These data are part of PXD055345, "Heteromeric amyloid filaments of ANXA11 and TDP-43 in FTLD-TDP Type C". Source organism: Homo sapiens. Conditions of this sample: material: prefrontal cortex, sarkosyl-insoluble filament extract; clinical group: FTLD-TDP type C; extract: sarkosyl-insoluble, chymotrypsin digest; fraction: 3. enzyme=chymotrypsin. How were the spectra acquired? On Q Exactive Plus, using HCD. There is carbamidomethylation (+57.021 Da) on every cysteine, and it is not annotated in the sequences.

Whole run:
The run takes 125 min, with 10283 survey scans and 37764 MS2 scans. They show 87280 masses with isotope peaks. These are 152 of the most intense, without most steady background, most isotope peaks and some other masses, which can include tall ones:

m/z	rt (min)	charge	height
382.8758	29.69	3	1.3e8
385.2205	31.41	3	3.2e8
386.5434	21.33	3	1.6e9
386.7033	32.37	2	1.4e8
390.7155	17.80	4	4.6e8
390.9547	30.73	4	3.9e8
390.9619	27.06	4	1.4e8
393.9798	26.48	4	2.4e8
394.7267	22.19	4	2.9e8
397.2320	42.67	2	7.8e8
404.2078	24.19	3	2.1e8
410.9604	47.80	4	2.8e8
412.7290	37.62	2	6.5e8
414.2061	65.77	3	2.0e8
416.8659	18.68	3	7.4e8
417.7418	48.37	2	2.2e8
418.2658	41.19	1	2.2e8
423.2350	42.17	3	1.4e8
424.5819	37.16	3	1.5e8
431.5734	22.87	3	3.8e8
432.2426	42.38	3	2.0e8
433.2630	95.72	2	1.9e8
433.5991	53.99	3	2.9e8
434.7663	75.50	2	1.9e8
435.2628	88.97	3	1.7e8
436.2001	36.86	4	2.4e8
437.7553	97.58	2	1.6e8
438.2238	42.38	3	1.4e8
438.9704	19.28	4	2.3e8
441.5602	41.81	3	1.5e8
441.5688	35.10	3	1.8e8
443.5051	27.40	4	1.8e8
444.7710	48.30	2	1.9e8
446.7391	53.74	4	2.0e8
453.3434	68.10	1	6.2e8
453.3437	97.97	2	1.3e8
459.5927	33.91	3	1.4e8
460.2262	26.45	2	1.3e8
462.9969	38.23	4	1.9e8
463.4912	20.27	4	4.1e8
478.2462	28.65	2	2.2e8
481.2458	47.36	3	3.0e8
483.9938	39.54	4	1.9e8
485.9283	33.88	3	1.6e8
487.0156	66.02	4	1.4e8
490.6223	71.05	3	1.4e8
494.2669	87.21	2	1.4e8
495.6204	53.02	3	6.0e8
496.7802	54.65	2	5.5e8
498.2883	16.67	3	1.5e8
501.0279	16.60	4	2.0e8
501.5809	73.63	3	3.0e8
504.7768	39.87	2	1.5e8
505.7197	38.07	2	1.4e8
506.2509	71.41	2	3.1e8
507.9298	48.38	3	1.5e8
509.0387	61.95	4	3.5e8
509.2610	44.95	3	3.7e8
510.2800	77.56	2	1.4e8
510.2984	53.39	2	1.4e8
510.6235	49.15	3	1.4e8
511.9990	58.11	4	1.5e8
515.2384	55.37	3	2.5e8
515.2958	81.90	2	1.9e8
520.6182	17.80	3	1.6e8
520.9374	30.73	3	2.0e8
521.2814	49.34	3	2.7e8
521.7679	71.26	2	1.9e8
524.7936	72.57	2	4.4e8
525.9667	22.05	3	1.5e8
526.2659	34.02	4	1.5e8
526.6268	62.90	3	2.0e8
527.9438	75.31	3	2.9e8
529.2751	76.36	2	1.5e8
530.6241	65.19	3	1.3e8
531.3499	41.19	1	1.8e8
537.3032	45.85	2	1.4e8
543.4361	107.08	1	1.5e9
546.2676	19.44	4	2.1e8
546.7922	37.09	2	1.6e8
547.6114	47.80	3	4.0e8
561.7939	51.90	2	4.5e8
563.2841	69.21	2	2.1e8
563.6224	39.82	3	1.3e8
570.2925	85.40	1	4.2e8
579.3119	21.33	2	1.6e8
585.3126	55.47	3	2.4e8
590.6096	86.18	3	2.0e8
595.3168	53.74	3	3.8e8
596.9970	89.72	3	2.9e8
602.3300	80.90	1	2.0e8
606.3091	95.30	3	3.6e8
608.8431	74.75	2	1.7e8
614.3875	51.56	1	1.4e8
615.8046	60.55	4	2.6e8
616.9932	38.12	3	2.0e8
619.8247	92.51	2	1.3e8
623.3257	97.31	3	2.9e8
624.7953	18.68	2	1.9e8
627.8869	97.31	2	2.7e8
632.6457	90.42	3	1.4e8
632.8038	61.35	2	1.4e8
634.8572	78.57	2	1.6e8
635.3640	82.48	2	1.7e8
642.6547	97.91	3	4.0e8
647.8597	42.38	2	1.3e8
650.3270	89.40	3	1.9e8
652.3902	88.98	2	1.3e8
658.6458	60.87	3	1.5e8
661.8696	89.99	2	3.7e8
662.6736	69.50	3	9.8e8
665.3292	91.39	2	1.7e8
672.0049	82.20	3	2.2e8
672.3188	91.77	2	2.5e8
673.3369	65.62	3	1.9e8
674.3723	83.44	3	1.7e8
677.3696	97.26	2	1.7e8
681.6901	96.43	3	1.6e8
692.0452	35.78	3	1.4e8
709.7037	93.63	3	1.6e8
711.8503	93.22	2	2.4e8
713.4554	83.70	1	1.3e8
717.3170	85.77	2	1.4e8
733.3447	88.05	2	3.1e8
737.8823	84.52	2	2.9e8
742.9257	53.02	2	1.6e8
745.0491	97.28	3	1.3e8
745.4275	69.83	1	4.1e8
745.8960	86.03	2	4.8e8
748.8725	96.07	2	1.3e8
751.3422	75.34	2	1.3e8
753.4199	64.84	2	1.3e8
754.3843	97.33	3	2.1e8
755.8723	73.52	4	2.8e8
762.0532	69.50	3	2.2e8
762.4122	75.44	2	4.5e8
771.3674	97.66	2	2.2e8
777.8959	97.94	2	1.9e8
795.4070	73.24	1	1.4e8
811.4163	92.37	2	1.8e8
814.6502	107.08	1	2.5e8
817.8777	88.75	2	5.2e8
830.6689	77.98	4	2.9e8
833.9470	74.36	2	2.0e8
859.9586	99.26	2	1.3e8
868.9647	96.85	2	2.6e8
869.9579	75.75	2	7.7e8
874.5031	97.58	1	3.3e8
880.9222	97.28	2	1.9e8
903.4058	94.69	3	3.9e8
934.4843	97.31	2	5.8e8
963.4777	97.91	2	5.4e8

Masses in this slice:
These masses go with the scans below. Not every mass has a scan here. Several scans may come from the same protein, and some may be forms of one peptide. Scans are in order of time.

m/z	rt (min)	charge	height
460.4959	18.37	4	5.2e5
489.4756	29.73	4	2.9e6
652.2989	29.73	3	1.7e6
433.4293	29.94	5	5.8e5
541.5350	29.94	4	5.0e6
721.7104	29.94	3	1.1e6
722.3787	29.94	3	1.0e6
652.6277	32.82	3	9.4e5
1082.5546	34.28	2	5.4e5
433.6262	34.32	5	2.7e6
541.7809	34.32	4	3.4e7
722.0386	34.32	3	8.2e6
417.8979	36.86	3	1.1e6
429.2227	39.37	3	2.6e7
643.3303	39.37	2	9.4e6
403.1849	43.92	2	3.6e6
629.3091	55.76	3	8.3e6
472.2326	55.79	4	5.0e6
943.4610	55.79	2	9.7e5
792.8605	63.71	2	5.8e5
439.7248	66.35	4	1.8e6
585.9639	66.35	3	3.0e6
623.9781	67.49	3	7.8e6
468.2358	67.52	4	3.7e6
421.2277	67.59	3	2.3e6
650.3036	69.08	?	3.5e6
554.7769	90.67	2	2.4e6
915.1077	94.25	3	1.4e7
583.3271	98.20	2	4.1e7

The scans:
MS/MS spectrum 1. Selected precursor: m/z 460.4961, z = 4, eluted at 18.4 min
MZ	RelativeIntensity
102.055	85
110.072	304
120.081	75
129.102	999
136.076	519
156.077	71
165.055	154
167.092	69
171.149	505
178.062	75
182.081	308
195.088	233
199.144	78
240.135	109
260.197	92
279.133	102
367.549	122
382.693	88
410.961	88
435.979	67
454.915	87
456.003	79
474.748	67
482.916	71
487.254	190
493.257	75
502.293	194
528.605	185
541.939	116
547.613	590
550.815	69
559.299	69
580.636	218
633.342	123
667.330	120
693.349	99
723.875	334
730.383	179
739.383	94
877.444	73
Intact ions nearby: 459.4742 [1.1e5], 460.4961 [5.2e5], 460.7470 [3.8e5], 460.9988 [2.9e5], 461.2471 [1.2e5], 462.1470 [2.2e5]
Peaks accounted for:
| m/z | ion |
|---|---|
| 182.08 | y1 |
| 877.44 | y7 |
| 474.75 | y8++ |
| 667.33 | y11++ |
| 723.88 | y12++ |
| 482.92 | y12+++ |
| 528.61 | y13+++ |
| 547.61 | y14+++ |
| 410.96 | y14++++ |
| 580.64 | y15+++ |
| 199.14 | b2 |
| 171.15 | a2 |
| 167.09 | internal GH-CO |
| 195.09 | internal GH |
| 102.06 | Imm-E |
| 110.07 | Imm-H |
| 136.08 | Imm-Y |
Candidate peptides:
* VVGHINRDAPGREQKY: 98%

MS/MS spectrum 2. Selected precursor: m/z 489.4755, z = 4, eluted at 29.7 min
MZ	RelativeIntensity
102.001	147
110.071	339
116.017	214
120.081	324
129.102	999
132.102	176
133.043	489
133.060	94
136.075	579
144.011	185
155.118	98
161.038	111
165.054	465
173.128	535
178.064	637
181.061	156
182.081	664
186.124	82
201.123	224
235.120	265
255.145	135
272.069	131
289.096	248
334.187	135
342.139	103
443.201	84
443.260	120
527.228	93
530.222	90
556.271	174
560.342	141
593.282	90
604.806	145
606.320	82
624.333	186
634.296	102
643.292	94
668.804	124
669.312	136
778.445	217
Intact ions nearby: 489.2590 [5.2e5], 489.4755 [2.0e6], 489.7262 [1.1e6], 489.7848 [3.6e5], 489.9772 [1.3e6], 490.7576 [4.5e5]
Peaks accounted for:
| m/z | ion |
|---|---|
| 182.08 | y1 |
| 624.33 | y6 |
| 556.27 | y16+++ |
| 289.10 | b2 |
| 530.22 | b9++ |
| 606.32 | y6-H2O |
| 272.07 | b2-NH3 |
| 133.04 | a1 |
| 110.07 | Imm-H |
| 120.08 | Imm-F |
| 136.08 | Imm-Y |
Candidate peptides:
* CQGGDFTRHNGTGGKSIY: 60%

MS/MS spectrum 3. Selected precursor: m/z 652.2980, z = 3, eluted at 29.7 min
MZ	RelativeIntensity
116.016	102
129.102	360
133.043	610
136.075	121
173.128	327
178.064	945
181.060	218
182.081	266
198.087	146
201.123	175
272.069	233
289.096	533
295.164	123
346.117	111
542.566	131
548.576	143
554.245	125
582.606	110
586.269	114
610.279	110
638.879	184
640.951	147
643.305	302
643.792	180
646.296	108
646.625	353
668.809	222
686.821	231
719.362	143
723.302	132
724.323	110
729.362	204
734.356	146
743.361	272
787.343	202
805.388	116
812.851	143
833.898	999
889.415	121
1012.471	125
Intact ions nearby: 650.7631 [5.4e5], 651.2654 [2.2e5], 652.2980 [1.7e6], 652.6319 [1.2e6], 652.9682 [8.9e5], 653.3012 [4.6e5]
Peaks accounted for:
| m/z | ion |
|---|---|
| 182.08 | y1 |
| 295.16 | y2 |
| 719.36 | y13++ |
| 805.39 | y15++ |
| 833.90 | y16++ |
| 289.10 | b2 |
| 346.12 | b3 |
| 723.30 | b14++ |
| 787.34 | b15++ |
| 889.42 | y17-NH3++ |
| 272.07 | b2-NH3 |
| 133.04 | a1 |
| 646.30 | precursor-H2O+++ |
| 646.63 | precursor-NH3+++ |
| 173.13 | internal SI-CO |
| 201.12 | internal SI |
| 136.08 | Imm-Y |
Candidate peptides:
* CQGGDFTRHNGTGGKSIY: 90%

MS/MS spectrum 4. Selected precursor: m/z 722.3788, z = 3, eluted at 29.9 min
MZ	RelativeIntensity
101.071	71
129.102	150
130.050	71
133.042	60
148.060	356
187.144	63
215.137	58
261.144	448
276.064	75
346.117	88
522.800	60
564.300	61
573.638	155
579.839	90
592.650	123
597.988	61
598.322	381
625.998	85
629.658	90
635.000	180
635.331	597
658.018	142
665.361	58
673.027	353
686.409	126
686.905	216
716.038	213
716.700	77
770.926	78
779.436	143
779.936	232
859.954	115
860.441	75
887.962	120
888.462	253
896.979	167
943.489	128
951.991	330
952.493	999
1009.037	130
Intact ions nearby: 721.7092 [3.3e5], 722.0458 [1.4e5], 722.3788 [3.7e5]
Peaks accounted for:
| m/z | ion |
|---|---|
| 148.06 | y1 |
| 261.14 | y2 |
| 522.80 | b10++ |
| 686.41 | b13++ |
| 779.44 | b15++ |
| 887.96 | b17++ |
| 951.99 | b18++ |
| 130.05 | y1-H2O |
| 770.93 | b15-NH3++ |
| 716.04 | precursor-NH3+++ |
| 346.12 | internal CGQ |
| 101.07 | Imm-Q |
| 133.04 | Imm-C(cam) |
| 686.91 | b13++ isotope |
| 779.94 | b15++ isotope |
| 888.46 | b17++ isotope |
| 952.49 | b18++ isotope |
Candidate peptides:
* GSRNGKTSKKITIADCGQLE picked at isotope +2: 90%

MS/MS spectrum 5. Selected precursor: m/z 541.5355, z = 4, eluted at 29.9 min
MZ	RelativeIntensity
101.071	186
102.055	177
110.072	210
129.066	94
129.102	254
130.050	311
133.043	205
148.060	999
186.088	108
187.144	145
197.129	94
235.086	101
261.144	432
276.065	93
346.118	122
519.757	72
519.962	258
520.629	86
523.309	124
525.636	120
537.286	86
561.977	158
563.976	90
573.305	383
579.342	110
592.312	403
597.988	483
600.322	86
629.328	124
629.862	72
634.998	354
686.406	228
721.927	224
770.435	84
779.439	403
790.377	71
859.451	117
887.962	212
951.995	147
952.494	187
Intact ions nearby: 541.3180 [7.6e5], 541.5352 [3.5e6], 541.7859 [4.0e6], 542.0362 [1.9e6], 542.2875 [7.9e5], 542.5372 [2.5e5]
Peaks accounted for:
| m/z | ion |
|---|---|
| 148.06 | y1 |
| 261.14 | y2 |
| 600.32 | b6 |
| 579.34 | b11++ |
| 629.86 | b12++ |
| 686.41 | b13++ |
| 721.93 | b14++ |
| 779.44 | b15++ |
| 519.96 | b15+++ |
| 859.45 | b16++ |
| 573.31 | b16+++ |
| 887.96 | b17++ |
| 592.31 | b17+++ |
| 952.00 | b18++ |
| 635.00 | b18+++ |
| 130.05 | y1-H2O |
| 770.44 | b15-H2O++ |
| 186.09 | internal GQ |
| 276.07 | internal DC |
| 346.12 | internal CGQ |
| 101.07 | Imm-Q |
| 102.06 | Imm-E |
| 133.04 | Imm-C(cam) |
| 952.49 | b18++ isotope |
Candidate peptides:
* GSRNGKTSKKITIADCGQLE: 99%

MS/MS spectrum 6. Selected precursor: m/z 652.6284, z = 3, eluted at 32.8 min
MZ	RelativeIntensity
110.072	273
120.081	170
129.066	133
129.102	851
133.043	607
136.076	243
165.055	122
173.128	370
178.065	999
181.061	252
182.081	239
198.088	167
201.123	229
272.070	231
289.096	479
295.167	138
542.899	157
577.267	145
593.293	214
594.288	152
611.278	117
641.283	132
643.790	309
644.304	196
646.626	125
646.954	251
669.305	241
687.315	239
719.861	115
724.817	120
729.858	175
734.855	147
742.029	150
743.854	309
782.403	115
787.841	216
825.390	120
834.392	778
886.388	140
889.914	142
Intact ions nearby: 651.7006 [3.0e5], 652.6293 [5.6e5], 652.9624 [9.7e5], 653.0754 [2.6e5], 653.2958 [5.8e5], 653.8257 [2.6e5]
Against scan 3, the neutral mass is about 0.99 Da heavier. Recurring here: scan 3's b2, y1 and y2. Moved by the same mass, divided by the ion's charge: scan 3's b15++ to 787.84, y13++ to 719.86, y16++ to 834.39.
Peaks accounted for:
| m/z | ion |
|---|---|
| 182.08 | y1 |
| 295.17 | y2 |
| 782.40 | y8 |
| 719.86 | y13++ |
| 834.39 | y16++ |
| 289.10 | b2 |
| 787.84 | b15++ |
| 825.39 | y16-H2O++ |
| 889.91 | y17-NH3++ |
| 272.07 | b2-NH3 |
| 133.04 | a1 |
| 646.63 | precursor-H2O+++ |
| 646.95 | precursor-NH3+++ |
| 173.13 | internal SI-CO |
| 201.12 | internal SI |
| 110.07 | Imm-H |
| 120.08 | Imm-F |
| 136.08 | Imm-Y |
Candidate peptides:
* CQGGDFTRHN[Deamidated]GTGGKSIY: 85%

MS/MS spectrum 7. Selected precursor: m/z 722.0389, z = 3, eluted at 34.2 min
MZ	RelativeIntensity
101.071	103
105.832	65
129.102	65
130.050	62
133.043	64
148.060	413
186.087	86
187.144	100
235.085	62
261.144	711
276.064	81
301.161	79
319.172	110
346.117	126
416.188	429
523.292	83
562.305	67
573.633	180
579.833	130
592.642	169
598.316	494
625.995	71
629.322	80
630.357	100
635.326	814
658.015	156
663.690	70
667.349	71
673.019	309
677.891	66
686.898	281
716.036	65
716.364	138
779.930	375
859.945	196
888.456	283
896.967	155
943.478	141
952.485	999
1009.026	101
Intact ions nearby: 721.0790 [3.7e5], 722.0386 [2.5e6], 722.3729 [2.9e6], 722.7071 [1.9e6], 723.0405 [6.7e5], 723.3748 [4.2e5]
Relative to scan 5, the neutral mass is about 0.98 Da heavier. The peaks in common include that scan's y1 and y2. Shifted by that mass, divided by the ion's charge: that scan's b11++ to 579.83, b12++ to 630.36, b13++ to 686.90, b15++ to 779.93, b16++ to 859.95.
Peaks accounted for:
| m/z | ion |
|---|---|
| 148.06 | y1 |
| 261.14 | y2 |
| 301.16 | b3 |
| 416.19 | b4 |
| 523.29 | b10++ |
| 579.83 | b11++ |
| 630.36 | b12++ |
| 686.90 | b13++ |
| 779.93 | b15++ |
| 859.95 | b16++ |
| 888.46 | b17++ |
| 952.49 | b18++ |
| 1009.03 | b19++ |
| 130.05 | y1-H2O |
| 677.89 | b13-H2O++ |
| 943.48 | b18-H2O++ |
| 716.04 | precursor-H2O+++ |
| 716.36 | precursor-NH3+++ |
| 186.09 | internal GQ |
| 276.06 | internal DC |
| 346.12 | internal CGQ |
| 101.07 | Imm-Q |
| 133.04 | Imm-C(cam) |
Candidate peptides:
* GSRN[Deamidated]GKTSKKITIADCGQLE: 90%

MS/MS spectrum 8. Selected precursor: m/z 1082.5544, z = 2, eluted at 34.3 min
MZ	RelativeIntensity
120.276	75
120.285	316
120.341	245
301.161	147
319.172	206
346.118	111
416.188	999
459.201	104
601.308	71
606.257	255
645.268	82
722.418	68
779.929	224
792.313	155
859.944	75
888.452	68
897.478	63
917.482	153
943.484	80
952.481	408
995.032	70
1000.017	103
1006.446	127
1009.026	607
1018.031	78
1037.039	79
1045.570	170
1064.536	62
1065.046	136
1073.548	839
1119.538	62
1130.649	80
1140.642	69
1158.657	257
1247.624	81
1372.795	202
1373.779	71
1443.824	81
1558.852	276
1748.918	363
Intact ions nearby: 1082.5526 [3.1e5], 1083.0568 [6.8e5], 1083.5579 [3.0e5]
Same neutral mass as scan 7, at another charge and at about the same time. The peaks in common include that scan's b3, b4, b15++, b16++, b17++, b18++ and b19++.
Peaks accounted for:
| m/z | ion |
|---|---|
| 606.26 | y5 |
| 792.31 | y7 |
| 1006.45 | y9 |
| 1119.54 | y10 |
| 1247.62 | y11 |
| 1748.92 | y16 |
| 301.16 | b3 |
| 416.19 | b4 |
| 601.31 | b6 |
| 917.48 | b9 |
| 1045.57 | b10 |
| 1158.66 | b11 |
| 1372.80 | b13 |
| 1443.82 | b14 |
| 722.42 | b14++ |
| 1558.85 | b15 |
| 779.93 | b15++ |
| 859.94 | b16++ |
| 888.45 | b17++ |
| 952.48 | b18++ |
| 1009.03 | b19++ |
| 1140.64 | b11-H2O |
| 943.48 | b18-H2O++ |
| 1000.02 | b19-H2O++ |
| 1073.55 | precursor-H2O++ |
| 346.12 | internal CGQ |
| 459.20 | internal CGQL |
Candidate peptides:
* GSRN[Deamidated]GKTSKKITIADCGQLE: 95%

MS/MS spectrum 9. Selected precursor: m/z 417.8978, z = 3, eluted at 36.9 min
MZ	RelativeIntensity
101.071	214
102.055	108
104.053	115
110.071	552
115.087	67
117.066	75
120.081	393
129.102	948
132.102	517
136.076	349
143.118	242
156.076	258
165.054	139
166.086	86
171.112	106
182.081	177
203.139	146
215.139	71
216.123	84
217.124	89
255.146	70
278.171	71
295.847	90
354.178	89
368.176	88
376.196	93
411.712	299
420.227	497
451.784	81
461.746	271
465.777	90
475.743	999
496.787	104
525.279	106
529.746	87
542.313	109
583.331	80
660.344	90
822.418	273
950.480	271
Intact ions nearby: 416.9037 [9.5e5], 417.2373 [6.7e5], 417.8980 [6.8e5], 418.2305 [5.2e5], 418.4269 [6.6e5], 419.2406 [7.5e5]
Peaks accounted for:
| m/z | ion |
|---|---|
| 132.10 | y1 |
| 203.14 | y2 |
| 376.20 | b7++ |
| 822.42 | b8 |
| 411.71 | b8++ |
| 950.48 | b9 |
| 475.74 | b9++ |
| 525.28 | b10++ |
| 101.07 | Imm-Q |
| 102.06 | Imm-E |
| 110.07 | Imm-H |
Candidate peptides:
* HIRASEGAQVAL: 90%

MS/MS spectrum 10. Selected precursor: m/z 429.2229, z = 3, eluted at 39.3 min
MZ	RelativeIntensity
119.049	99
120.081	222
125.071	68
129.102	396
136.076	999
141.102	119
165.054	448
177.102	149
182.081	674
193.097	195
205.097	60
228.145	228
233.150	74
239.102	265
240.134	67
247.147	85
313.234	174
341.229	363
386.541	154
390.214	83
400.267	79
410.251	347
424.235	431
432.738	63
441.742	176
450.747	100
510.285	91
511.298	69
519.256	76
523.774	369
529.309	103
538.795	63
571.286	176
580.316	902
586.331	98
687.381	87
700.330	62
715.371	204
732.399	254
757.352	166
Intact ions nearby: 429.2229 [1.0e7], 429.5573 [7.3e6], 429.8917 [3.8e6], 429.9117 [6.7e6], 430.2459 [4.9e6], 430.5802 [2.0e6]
Peaks accounted for:
| m/z | ion |
|---|---|
| 182.08 | y1 |
| 239.10 | y2 |
| 571.29 | y5 |
| 700.33 | y6 |
| 757.35 | y7 |
| 228.15 | b2 |
| 341.23 | b3 |
| 529.31 | b5 |
| 586.33 | b6 |
| 715.37 | b7 |
| 450.75 | b9++ |
| 410.25 | b4-H2O |
| 511.30 | b5-H2O |
| 441.74 | b9-H2O++ |
| 313.23 | a3 |
| 687.38 | a7 |
| 177.10 | internal GF-CO |
| 205.10 | internal GF |
| 390.21 | internal KGFG |
| 120.08 | Imm-F |
| 136.08 | Imm-Y |
Candidate peptides:
* RALSTGEKGFGY: 99%

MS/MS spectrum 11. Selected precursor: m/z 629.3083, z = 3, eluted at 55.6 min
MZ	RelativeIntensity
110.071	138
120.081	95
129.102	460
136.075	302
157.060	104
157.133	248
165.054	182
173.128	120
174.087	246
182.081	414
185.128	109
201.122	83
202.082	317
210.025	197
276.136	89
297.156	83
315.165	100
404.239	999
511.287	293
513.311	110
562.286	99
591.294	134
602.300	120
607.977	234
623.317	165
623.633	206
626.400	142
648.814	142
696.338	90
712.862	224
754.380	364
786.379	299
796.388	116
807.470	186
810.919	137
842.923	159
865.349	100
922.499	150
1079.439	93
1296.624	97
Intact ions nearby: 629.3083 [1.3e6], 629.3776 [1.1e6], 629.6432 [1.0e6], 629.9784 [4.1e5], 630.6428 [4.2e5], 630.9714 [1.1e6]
Peaks accounted for:
| m/z | ion |
|---|---|
| 182.08 | y1 |
| 807.47 | y6 |
| 404.24 | y6++ |
| 922.50 | y7 |
| 511.29 | y8++ |
| 1296.62 | y10 |
| 648.81 | y10++ |
| 712.86 | y11++ |
| 786.38 | y12++ |
| 842.92 | y13++ |
| 562.29 | y13+++ |
| 591.29 | y14+++ |
| 202.08 | b2 |
| 315.17 | b3 |
| 865.35 | b7 |
| 1079.44 | b9 |
| 796.39 | b13++ |
| 754.38 | y12-CH4SO++ |
| 810.92 | y13-CH4SO++ |
| 297.16 | b3-H2O |
| 174.09 | a2 |
| 607.98 | precursor-CH4SO+++ |
| 623.63 | precursor-NH3+++ |
| 173.13 | internal SI-CO |
| 201.12 | internal SI |
| 276.14 | internal M[Oxidation]K |
| 513.31 | internal DIRK |
| 136.08 | Imm-Y |
Candidate peptides:
* NSIM[Oxidation]KCDVDIRKDLY: 99%

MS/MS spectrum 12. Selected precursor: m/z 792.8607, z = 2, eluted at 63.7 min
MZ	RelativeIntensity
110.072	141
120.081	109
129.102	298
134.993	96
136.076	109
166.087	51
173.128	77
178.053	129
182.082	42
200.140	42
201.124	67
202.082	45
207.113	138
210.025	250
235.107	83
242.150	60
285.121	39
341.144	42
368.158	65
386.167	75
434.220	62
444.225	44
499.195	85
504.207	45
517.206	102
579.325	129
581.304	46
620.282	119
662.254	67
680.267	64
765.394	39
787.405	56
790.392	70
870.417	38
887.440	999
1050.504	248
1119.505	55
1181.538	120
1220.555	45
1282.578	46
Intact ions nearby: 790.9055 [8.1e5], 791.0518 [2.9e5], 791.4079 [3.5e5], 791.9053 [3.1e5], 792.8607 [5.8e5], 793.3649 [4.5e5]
Peaks accounted for:
| m/z | ion |
|---|---|
| 434.22 | y3 |
| 620.28 | y5 |
| 790.39 | y7 |
| 887.44 | y8 |
| 444.23 | y8++ |
| 1050.50 | y9 |
| 1181.54 | y10 |
| 1282.58 | y11 |
| 202.08 | b3 |
| 870.42 | y8-NH3 |
| 285.12 | b4-H2O |
| 386.17 | b5-H2O |
| 517.21 | b6-H2O |
| 680.27 | b7-H2O |
| 242.15 | internal GIA |
| 136.08 | Imm-Y |
Candidate peptides:
* SGGTTMYPGIADRMQ: 99%

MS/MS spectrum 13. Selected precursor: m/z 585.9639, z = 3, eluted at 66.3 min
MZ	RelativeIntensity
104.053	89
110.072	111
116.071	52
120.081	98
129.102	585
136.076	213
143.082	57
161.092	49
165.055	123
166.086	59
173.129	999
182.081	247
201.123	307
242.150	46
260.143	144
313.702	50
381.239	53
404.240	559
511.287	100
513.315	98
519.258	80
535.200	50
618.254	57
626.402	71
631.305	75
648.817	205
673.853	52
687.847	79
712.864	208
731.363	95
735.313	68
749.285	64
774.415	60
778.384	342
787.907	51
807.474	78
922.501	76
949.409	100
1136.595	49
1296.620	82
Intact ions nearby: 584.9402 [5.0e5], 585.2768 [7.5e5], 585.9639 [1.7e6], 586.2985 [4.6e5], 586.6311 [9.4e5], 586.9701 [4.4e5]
Against scan 11, the neutral mass is about 130.03 Da lighter. Recurring here: scan 11's y1, y6, y6++, y7, y8++, y10, y10++ and y11++. Moved by the same mass, divided by the ion's charge: that scan's b7 to 735.31 (b6 here), b9 to 949.41 (b8 here), b13++ to 731.36 (b12++ here).
Peaks accounted for:
| m/z | ion |
|---|---|
| 182.08 | y1 |
| 807.47 | y6 |
| 404.24 | y6++ |
| 922.50 | y7 |
| 511.29 | y8++ |
| 1136.60 | y9 |
| 1296.62 | y10 |
| 648.82 | y10++ |
| 712.86 | y11++ |
| 778.38 | y12++ |
| 519.26 | y12+++ |
| 201.12 | b2 |
| 735.31 | b6 |
| 949.41 | b8 |
| 673.85 | b11++ |
| 731.36 | b12++ |
| 787.91 | b13++ |
| 173.13 | a2 |
| 260.14 | internal MK |
| 513.32 | internal DIRK |
| 535.20 | internal MKCD |
| 104.05 | Imm-M |
| 136.08 | Imm-Y |
Candidate peptides:
* SIMKCDVDIRKDLY: 99%

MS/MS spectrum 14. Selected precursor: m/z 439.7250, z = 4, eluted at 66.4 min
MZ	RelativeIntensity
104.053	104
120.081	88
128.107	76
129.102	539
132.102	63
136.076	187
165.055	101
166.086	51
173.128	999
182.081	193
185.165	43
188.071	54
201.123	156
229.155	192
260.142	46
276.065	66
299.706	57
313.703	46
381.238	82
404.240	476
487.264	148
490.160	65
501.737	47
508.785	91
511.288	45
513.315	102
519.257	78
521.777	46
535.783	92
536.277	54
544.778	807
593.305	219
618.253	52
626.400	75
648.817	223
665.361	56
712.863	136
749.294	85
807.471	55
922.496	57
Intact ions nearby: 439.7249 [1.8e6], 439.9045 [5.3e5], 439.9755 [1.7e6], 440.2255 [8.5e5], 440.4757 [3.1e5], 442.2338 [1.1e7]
Same neutral mass as scan 13, in a different charge state and at about the same time. The peaks in common include scan 13's y1, y6, y6++, y7, y8++, y10++, y11++ and y12+++.
Peaks accounted for:
| m/z | ion |
|---|---|
| 182.08 | y1 |
| 807.47 | y6 |
| 404.24 | y6++ |
| 922.50 | y7 |
| 511.29 | y8++ |
| 648.82 | y10++ |
| 712.86 | y11++ |
| 519.26 | y12+++ |
| 201.12 | b2 |
| 173.13 | a2 |
| 260.14 | internal MK |
| 276.07 | internal CD |
| 490.16 | internal CDVD |
| 513.32 | internal DIRK |
| 104.05 | Imm-M |
| 136.08 | Imm-Y |
Candidate peptides:
* SIMKCDVDIRKDLY: 99%

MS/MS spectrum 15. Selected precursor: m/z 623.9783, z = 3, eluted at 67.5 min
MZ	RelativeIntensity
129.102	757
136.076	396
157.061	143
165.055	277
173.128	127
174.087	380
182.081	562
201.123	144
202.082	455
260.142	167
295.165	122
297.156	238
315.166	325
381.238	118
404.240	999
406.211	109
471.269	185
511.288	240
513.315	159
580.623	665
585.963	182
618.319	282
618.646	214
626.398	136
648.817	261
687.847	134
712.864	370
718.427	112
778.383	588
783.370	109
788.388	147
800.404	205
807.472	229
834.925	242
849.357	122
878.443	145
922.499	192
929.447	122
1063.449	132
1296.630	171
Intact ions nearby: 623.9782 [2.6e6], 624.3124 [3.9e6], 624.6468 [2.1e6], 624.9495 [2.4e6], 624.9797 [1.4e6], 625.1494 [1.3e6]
Relative to scan 11, the neutral mass is about 15.99 Da lighter. The peaks in common include that scan's y1, y6, y6++, y7, y8++, y10, y10++ and y11++. Moved by the same mass, divided by the ion's charge: scan 11's b7 to 849.36, b9 to 1063.45, b13++ to 788.39, y12++ to 778.38, y13++ to 834.93.
Peaks accounted for:
| m/z | ion |
|---|---|
| 182.08 | y1 |
| 295.17 | y2 |
| 807.47 | y6 |
| 404.24 | y6++ |
| 922.50 | y7 |
| 511.29 | y8++ |
| 1296.63 | y10 |
| 648.82 | y10++ |
| 712.86 | y11++ |
| 778.38 | y12++ |
| 834.93 | y13++ |
| 878.44 | y14++ |
| 585.96 | y14+++ |
| 202.08 | b2 |
| 315.17 | b3 |
| 849.36 | b7 |
| 1063.45 | b9 |
| 788.39 | b13++ |
| 297.16 | b3-H2O |
| 174.09 | a2 |
| 173.13 | internal SI-CO |
| 201.12 | internal SI |
| 260.14 | internal MK |
| 513.32 | internal DIRK |
| 136.08 | Imm-Y |
Candidate peptides:
* NSIMKCDVDIRKDLY: 99%

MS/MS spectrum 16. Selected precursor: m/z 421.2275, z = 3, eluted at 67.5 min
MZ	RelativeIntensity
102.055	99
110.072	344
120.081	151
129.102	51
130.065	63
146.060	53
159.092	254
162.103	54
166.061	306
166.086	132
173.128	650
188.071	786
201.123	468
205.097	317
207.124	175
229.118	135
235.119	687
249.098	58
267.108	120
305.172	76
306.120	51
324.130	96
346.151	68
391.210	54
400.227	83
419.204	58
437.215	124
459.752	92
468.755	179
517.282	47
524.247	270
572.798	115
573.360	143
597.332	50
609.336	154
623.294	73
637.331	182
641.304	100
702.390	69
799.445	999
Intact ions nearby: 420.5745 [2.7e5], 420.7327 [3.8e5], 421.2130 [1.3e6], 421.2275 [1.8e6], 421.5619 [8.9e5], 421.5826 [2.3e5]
Peaks accounted for:
| m/z | ion |
|---|---|
| 205.10 | y1 |
| 702.39 | y5 |
| 799.45 | y6 |
| 400.23 | y6++ |
| 468.76 | y7++ |
| 517.28 | y8++ |
| 229.12 | b2 |
| 459.75 | y7-H2O++ |
| 572.80 | y9-H2O++ |
| 201.12 | a2 |
| 207.12 | internal PH-CO |
| 235.12 | internal PH |
| 102.06 | Imm-E |
| 110.07 | Imm-H |
| 159.09 | Imm-W |
Candidate peptides:
* VEPHPELRVW: 99%

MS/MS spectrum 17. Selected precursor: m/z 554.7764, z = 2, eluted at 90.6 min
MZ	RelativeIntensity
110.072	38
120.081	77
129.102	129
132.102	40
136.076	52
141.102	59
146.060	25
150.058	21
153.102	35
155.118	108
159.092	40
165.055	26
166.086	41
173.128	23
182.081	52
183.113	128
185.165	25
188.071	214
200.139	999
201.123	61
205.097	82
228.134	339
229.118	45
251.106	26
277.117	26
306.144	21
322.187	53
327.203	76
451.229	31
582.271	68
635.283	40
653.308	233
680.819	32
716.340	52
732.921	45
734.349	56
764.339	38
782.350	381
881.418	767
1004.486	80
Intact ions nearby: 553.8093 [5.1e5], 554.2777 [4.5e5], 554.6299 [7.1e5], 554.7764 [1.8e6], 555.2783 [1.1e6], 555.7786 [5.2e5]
Peaks accounted for:
| m/z | ion |
|---|---|
| 166.09 | y1 |
| 322.19 | y2 |
| 451.23 | y3 |
| 582.27 | y4 |
| 653.31 | y5 |
| 782.35 | y6 |
| 881.42 | y7 |
| 228.13 | b2 |
| 327.20 | b3 |
| 764.34 | y6-H2O |
| 200.14 | a2 |
| 201.12 | internal VE-CO |
| 229.12 | internal VE |
| 120.08 | Imm-F |
Candidate peptides:
* NIVEAMERF: 99%

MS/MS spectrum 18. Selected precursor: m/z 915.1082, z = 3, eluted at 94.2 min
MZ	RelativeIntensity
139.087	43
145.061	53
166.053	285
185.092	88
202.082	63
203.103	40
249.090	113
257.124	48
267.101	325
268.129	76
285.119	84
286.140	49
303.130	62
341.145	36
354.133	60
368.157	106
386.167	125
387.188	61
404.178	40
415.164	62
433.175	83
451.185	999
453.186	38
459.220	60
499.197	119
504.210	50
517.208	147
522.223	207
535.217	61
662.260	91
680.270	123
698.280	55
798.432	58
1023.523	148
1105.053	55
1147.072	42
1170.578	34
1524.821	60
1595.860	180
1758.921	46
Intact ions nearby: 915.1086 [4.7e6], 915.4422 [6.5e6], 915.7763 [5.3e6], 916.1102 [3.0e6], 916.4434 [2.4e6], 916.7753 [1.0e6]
Peaks accounted for:
| m/z | ion |
|---|---|
| 166.05 | y1 |
| 267.10 | y2 |
| 354.13 | y3 |
| 451.19 | y4 |
| 522.22 | y5 |
| 1023.52 | y19++ |
| 1105.05 | y20++ |
| 1170.58 | y21++ |
| 145.06 | b2 |
| 202.08 | b3 |
| 303.13 | b4 |
| 404.18 | b5 |
| 535.22 | b6 |
| 698.28 | b7 |
| 1147.07 | b22++ |
| 203.10 | y2-CH4SO |
| 249.09 | y2-H2O |
| 387.19 | y4-CH4SO |
| 433.18 | y4-H2O |
| 504.21 | y5-H2O |
| 285.12 | b4-H2O |
| 386.17 | b5-H2O |
| 517.21 | b6-H2O |
| 680.27 | b7-H2O |
| 185.09 | internal PS |
| 268.13 | internal PST-H2O |
| 286.14 | internal PST |
Candidate peptides:
* SGGTTMYPGIADRMQKEITALAPSTM[Oxidation]: 90%

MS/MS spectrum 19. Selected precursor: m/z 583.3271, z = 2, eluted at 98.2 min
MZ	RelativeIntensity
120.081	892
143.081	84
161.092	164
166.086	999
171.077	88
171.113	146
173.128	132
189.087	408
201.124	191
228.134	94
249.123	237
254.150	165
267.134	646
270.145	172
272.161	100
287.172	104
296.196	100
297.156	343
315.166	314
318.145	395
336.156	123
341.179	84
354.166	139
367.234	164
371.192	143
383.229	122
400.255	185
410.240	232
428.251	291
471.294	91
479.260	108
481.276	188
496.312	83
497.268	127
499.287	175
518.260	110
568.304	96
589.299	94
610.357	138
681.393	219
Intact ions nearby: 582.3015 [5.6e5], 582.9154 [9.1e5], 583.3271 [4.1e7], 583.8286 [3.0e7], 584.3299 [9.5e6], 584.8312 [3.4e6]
Peaks accounted for:
| m/z | ion |
|---|---|
| 166.09 | y1 |
| 267.13 | y2 |
| 354.17 | y3 |
| 171.11 | b2 |
| 228.13 | b3 |
| 315.17 | b4 |
| 428.25 | b5 |
| 249.12 | y2-H2O |
| 336.16 | y3-H2O |
| 297.16 | b4-H2O |
| 410.24 | b5-H2O |
| 681.39 | b8-H2O |
| 287.17 | a4 |
| 400.26 | a5 |
| 161.09 | internal ST-CO |
| 171.08 | internal ST-H2O |
| 173.13 | internal SI-CO |
| 189.09 | internal ST |
| 201.12 | internal SI |
| 254.15 | internal LAS-H2O |
| 272.16 | internal LAS |
| 120.08 | Imm-F |
Candidate peptides:
* IGGSILASLSTF: 98%

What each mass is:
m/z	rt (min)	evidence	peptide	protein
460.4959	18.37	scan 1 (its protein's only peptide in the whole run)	VVGHINRDAPGREQKY	DOP1B (rests on one peptide)
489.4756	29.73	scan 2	CQGGDFTRHNGTGGKSIY (uncertain)	PPIA, if the peptide is right
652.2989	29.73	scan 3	CQGGDFTRHNGTGGKSIY	PPIA
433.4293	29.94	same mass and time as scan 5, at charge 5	GSRNGKTSKKITIADCGQLE	PPIA
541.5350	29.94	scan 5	GSRNGKTSKKITIADCGQLE	PPIA
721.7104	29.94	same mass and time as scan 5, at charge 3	GSRNGKTSKKITIADCGQLE	PPIA
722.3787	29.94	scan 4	GSRNGKTSKKITIADCGQLE picked at isotope +2	PPIA
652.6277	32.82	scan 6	CQGGDFTRHN[Deamidated]GTGGKSIY	PPIA
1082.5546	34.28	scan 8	GSRN[Deamidated]GKTSKKITIADCGQLE	PPIA
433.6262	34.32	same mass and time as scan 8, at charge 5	GSRN[Deamidated]GKTSKKITIADCGQLE	PPIA
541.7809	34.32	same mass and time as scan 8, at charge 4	GSRN[Deamidated]GKTSKKITIADCGQLE	PPIA
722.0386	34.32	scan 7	GSRN[Deamidated]GKTSKKITIADCGQLE	PPIA
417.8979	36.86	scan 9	HIRASEGAQVAL	IBA57
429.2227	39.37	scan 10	RALSTGEKGFGY	PPIA
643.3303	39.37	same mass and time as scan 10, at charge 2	RALSTGEKGFGY	PPIA
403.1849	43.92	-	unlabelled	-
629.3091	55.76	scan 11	NSIM[Oxidation]KCDVDIRKDLY	ACTB (or a close relative)
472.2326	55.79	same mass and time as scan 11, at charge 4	NSIM[Oxidation]KCDVDIRKDLY	ACTB (or a close relative)
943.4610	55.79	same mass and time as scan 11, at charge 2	NSIM[Oxidation]KCDVDIRKDLY	ACTB (or a close relative)
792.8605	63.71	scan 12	SGGTTMYPGIADRMQ	ACTB (or a close relative)
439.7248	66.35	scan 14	SIMKCDVDIRKDLY	ACTB (or a close relative)
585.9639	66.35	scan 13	SIMKCDVDIRKDLY	ACTB (or a close relative)
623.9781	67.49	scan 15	NSIMKCDVDIRKDLY	ACTB (or a close relative)
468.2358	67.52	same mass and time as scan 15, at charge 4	NSIMKCDVDIRKDLY	ACTB (or a close relative)
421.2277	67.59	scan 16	VEPHPELRVW	IBA57
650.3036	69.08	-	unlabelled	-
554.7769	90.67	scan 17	NIVEAMERF	PPIA
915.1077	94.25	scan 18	SGGTTMYPGIADRMQKEITALAPSTM[Oxidation]	ACTB (or a close relative)
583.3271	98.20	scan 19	IGGSILASLSTF	ACTB (or a close relative)

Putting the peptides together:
- Scans 3, 4, 5, 6, 7, 8, 10 and 17: 4 peptides of Peptidyl-prolyl cis-trans isomerase A (PPIA, P62937). These scans cover residues 37-48, 62-79 and 137-165 of its 165 residues. Scan 2 may belong here too.
- Scans 9 and 16: 2 peptides of Iron-sulfur cluster assembly factor IBA57, mitochondrial (IBA57, Q5T440). These scans cover residues 151-160 and 332-343 of its 356 residues.
- Scans 11, 12, 13, 14, 15, 18 and 19: 5 peptides of Actin, cytoplasmic 1 (ACTB, P60709). These scans cover residues 280-294, 300-325 and 341-352 of its 375 residues. Each could also come from a close relative.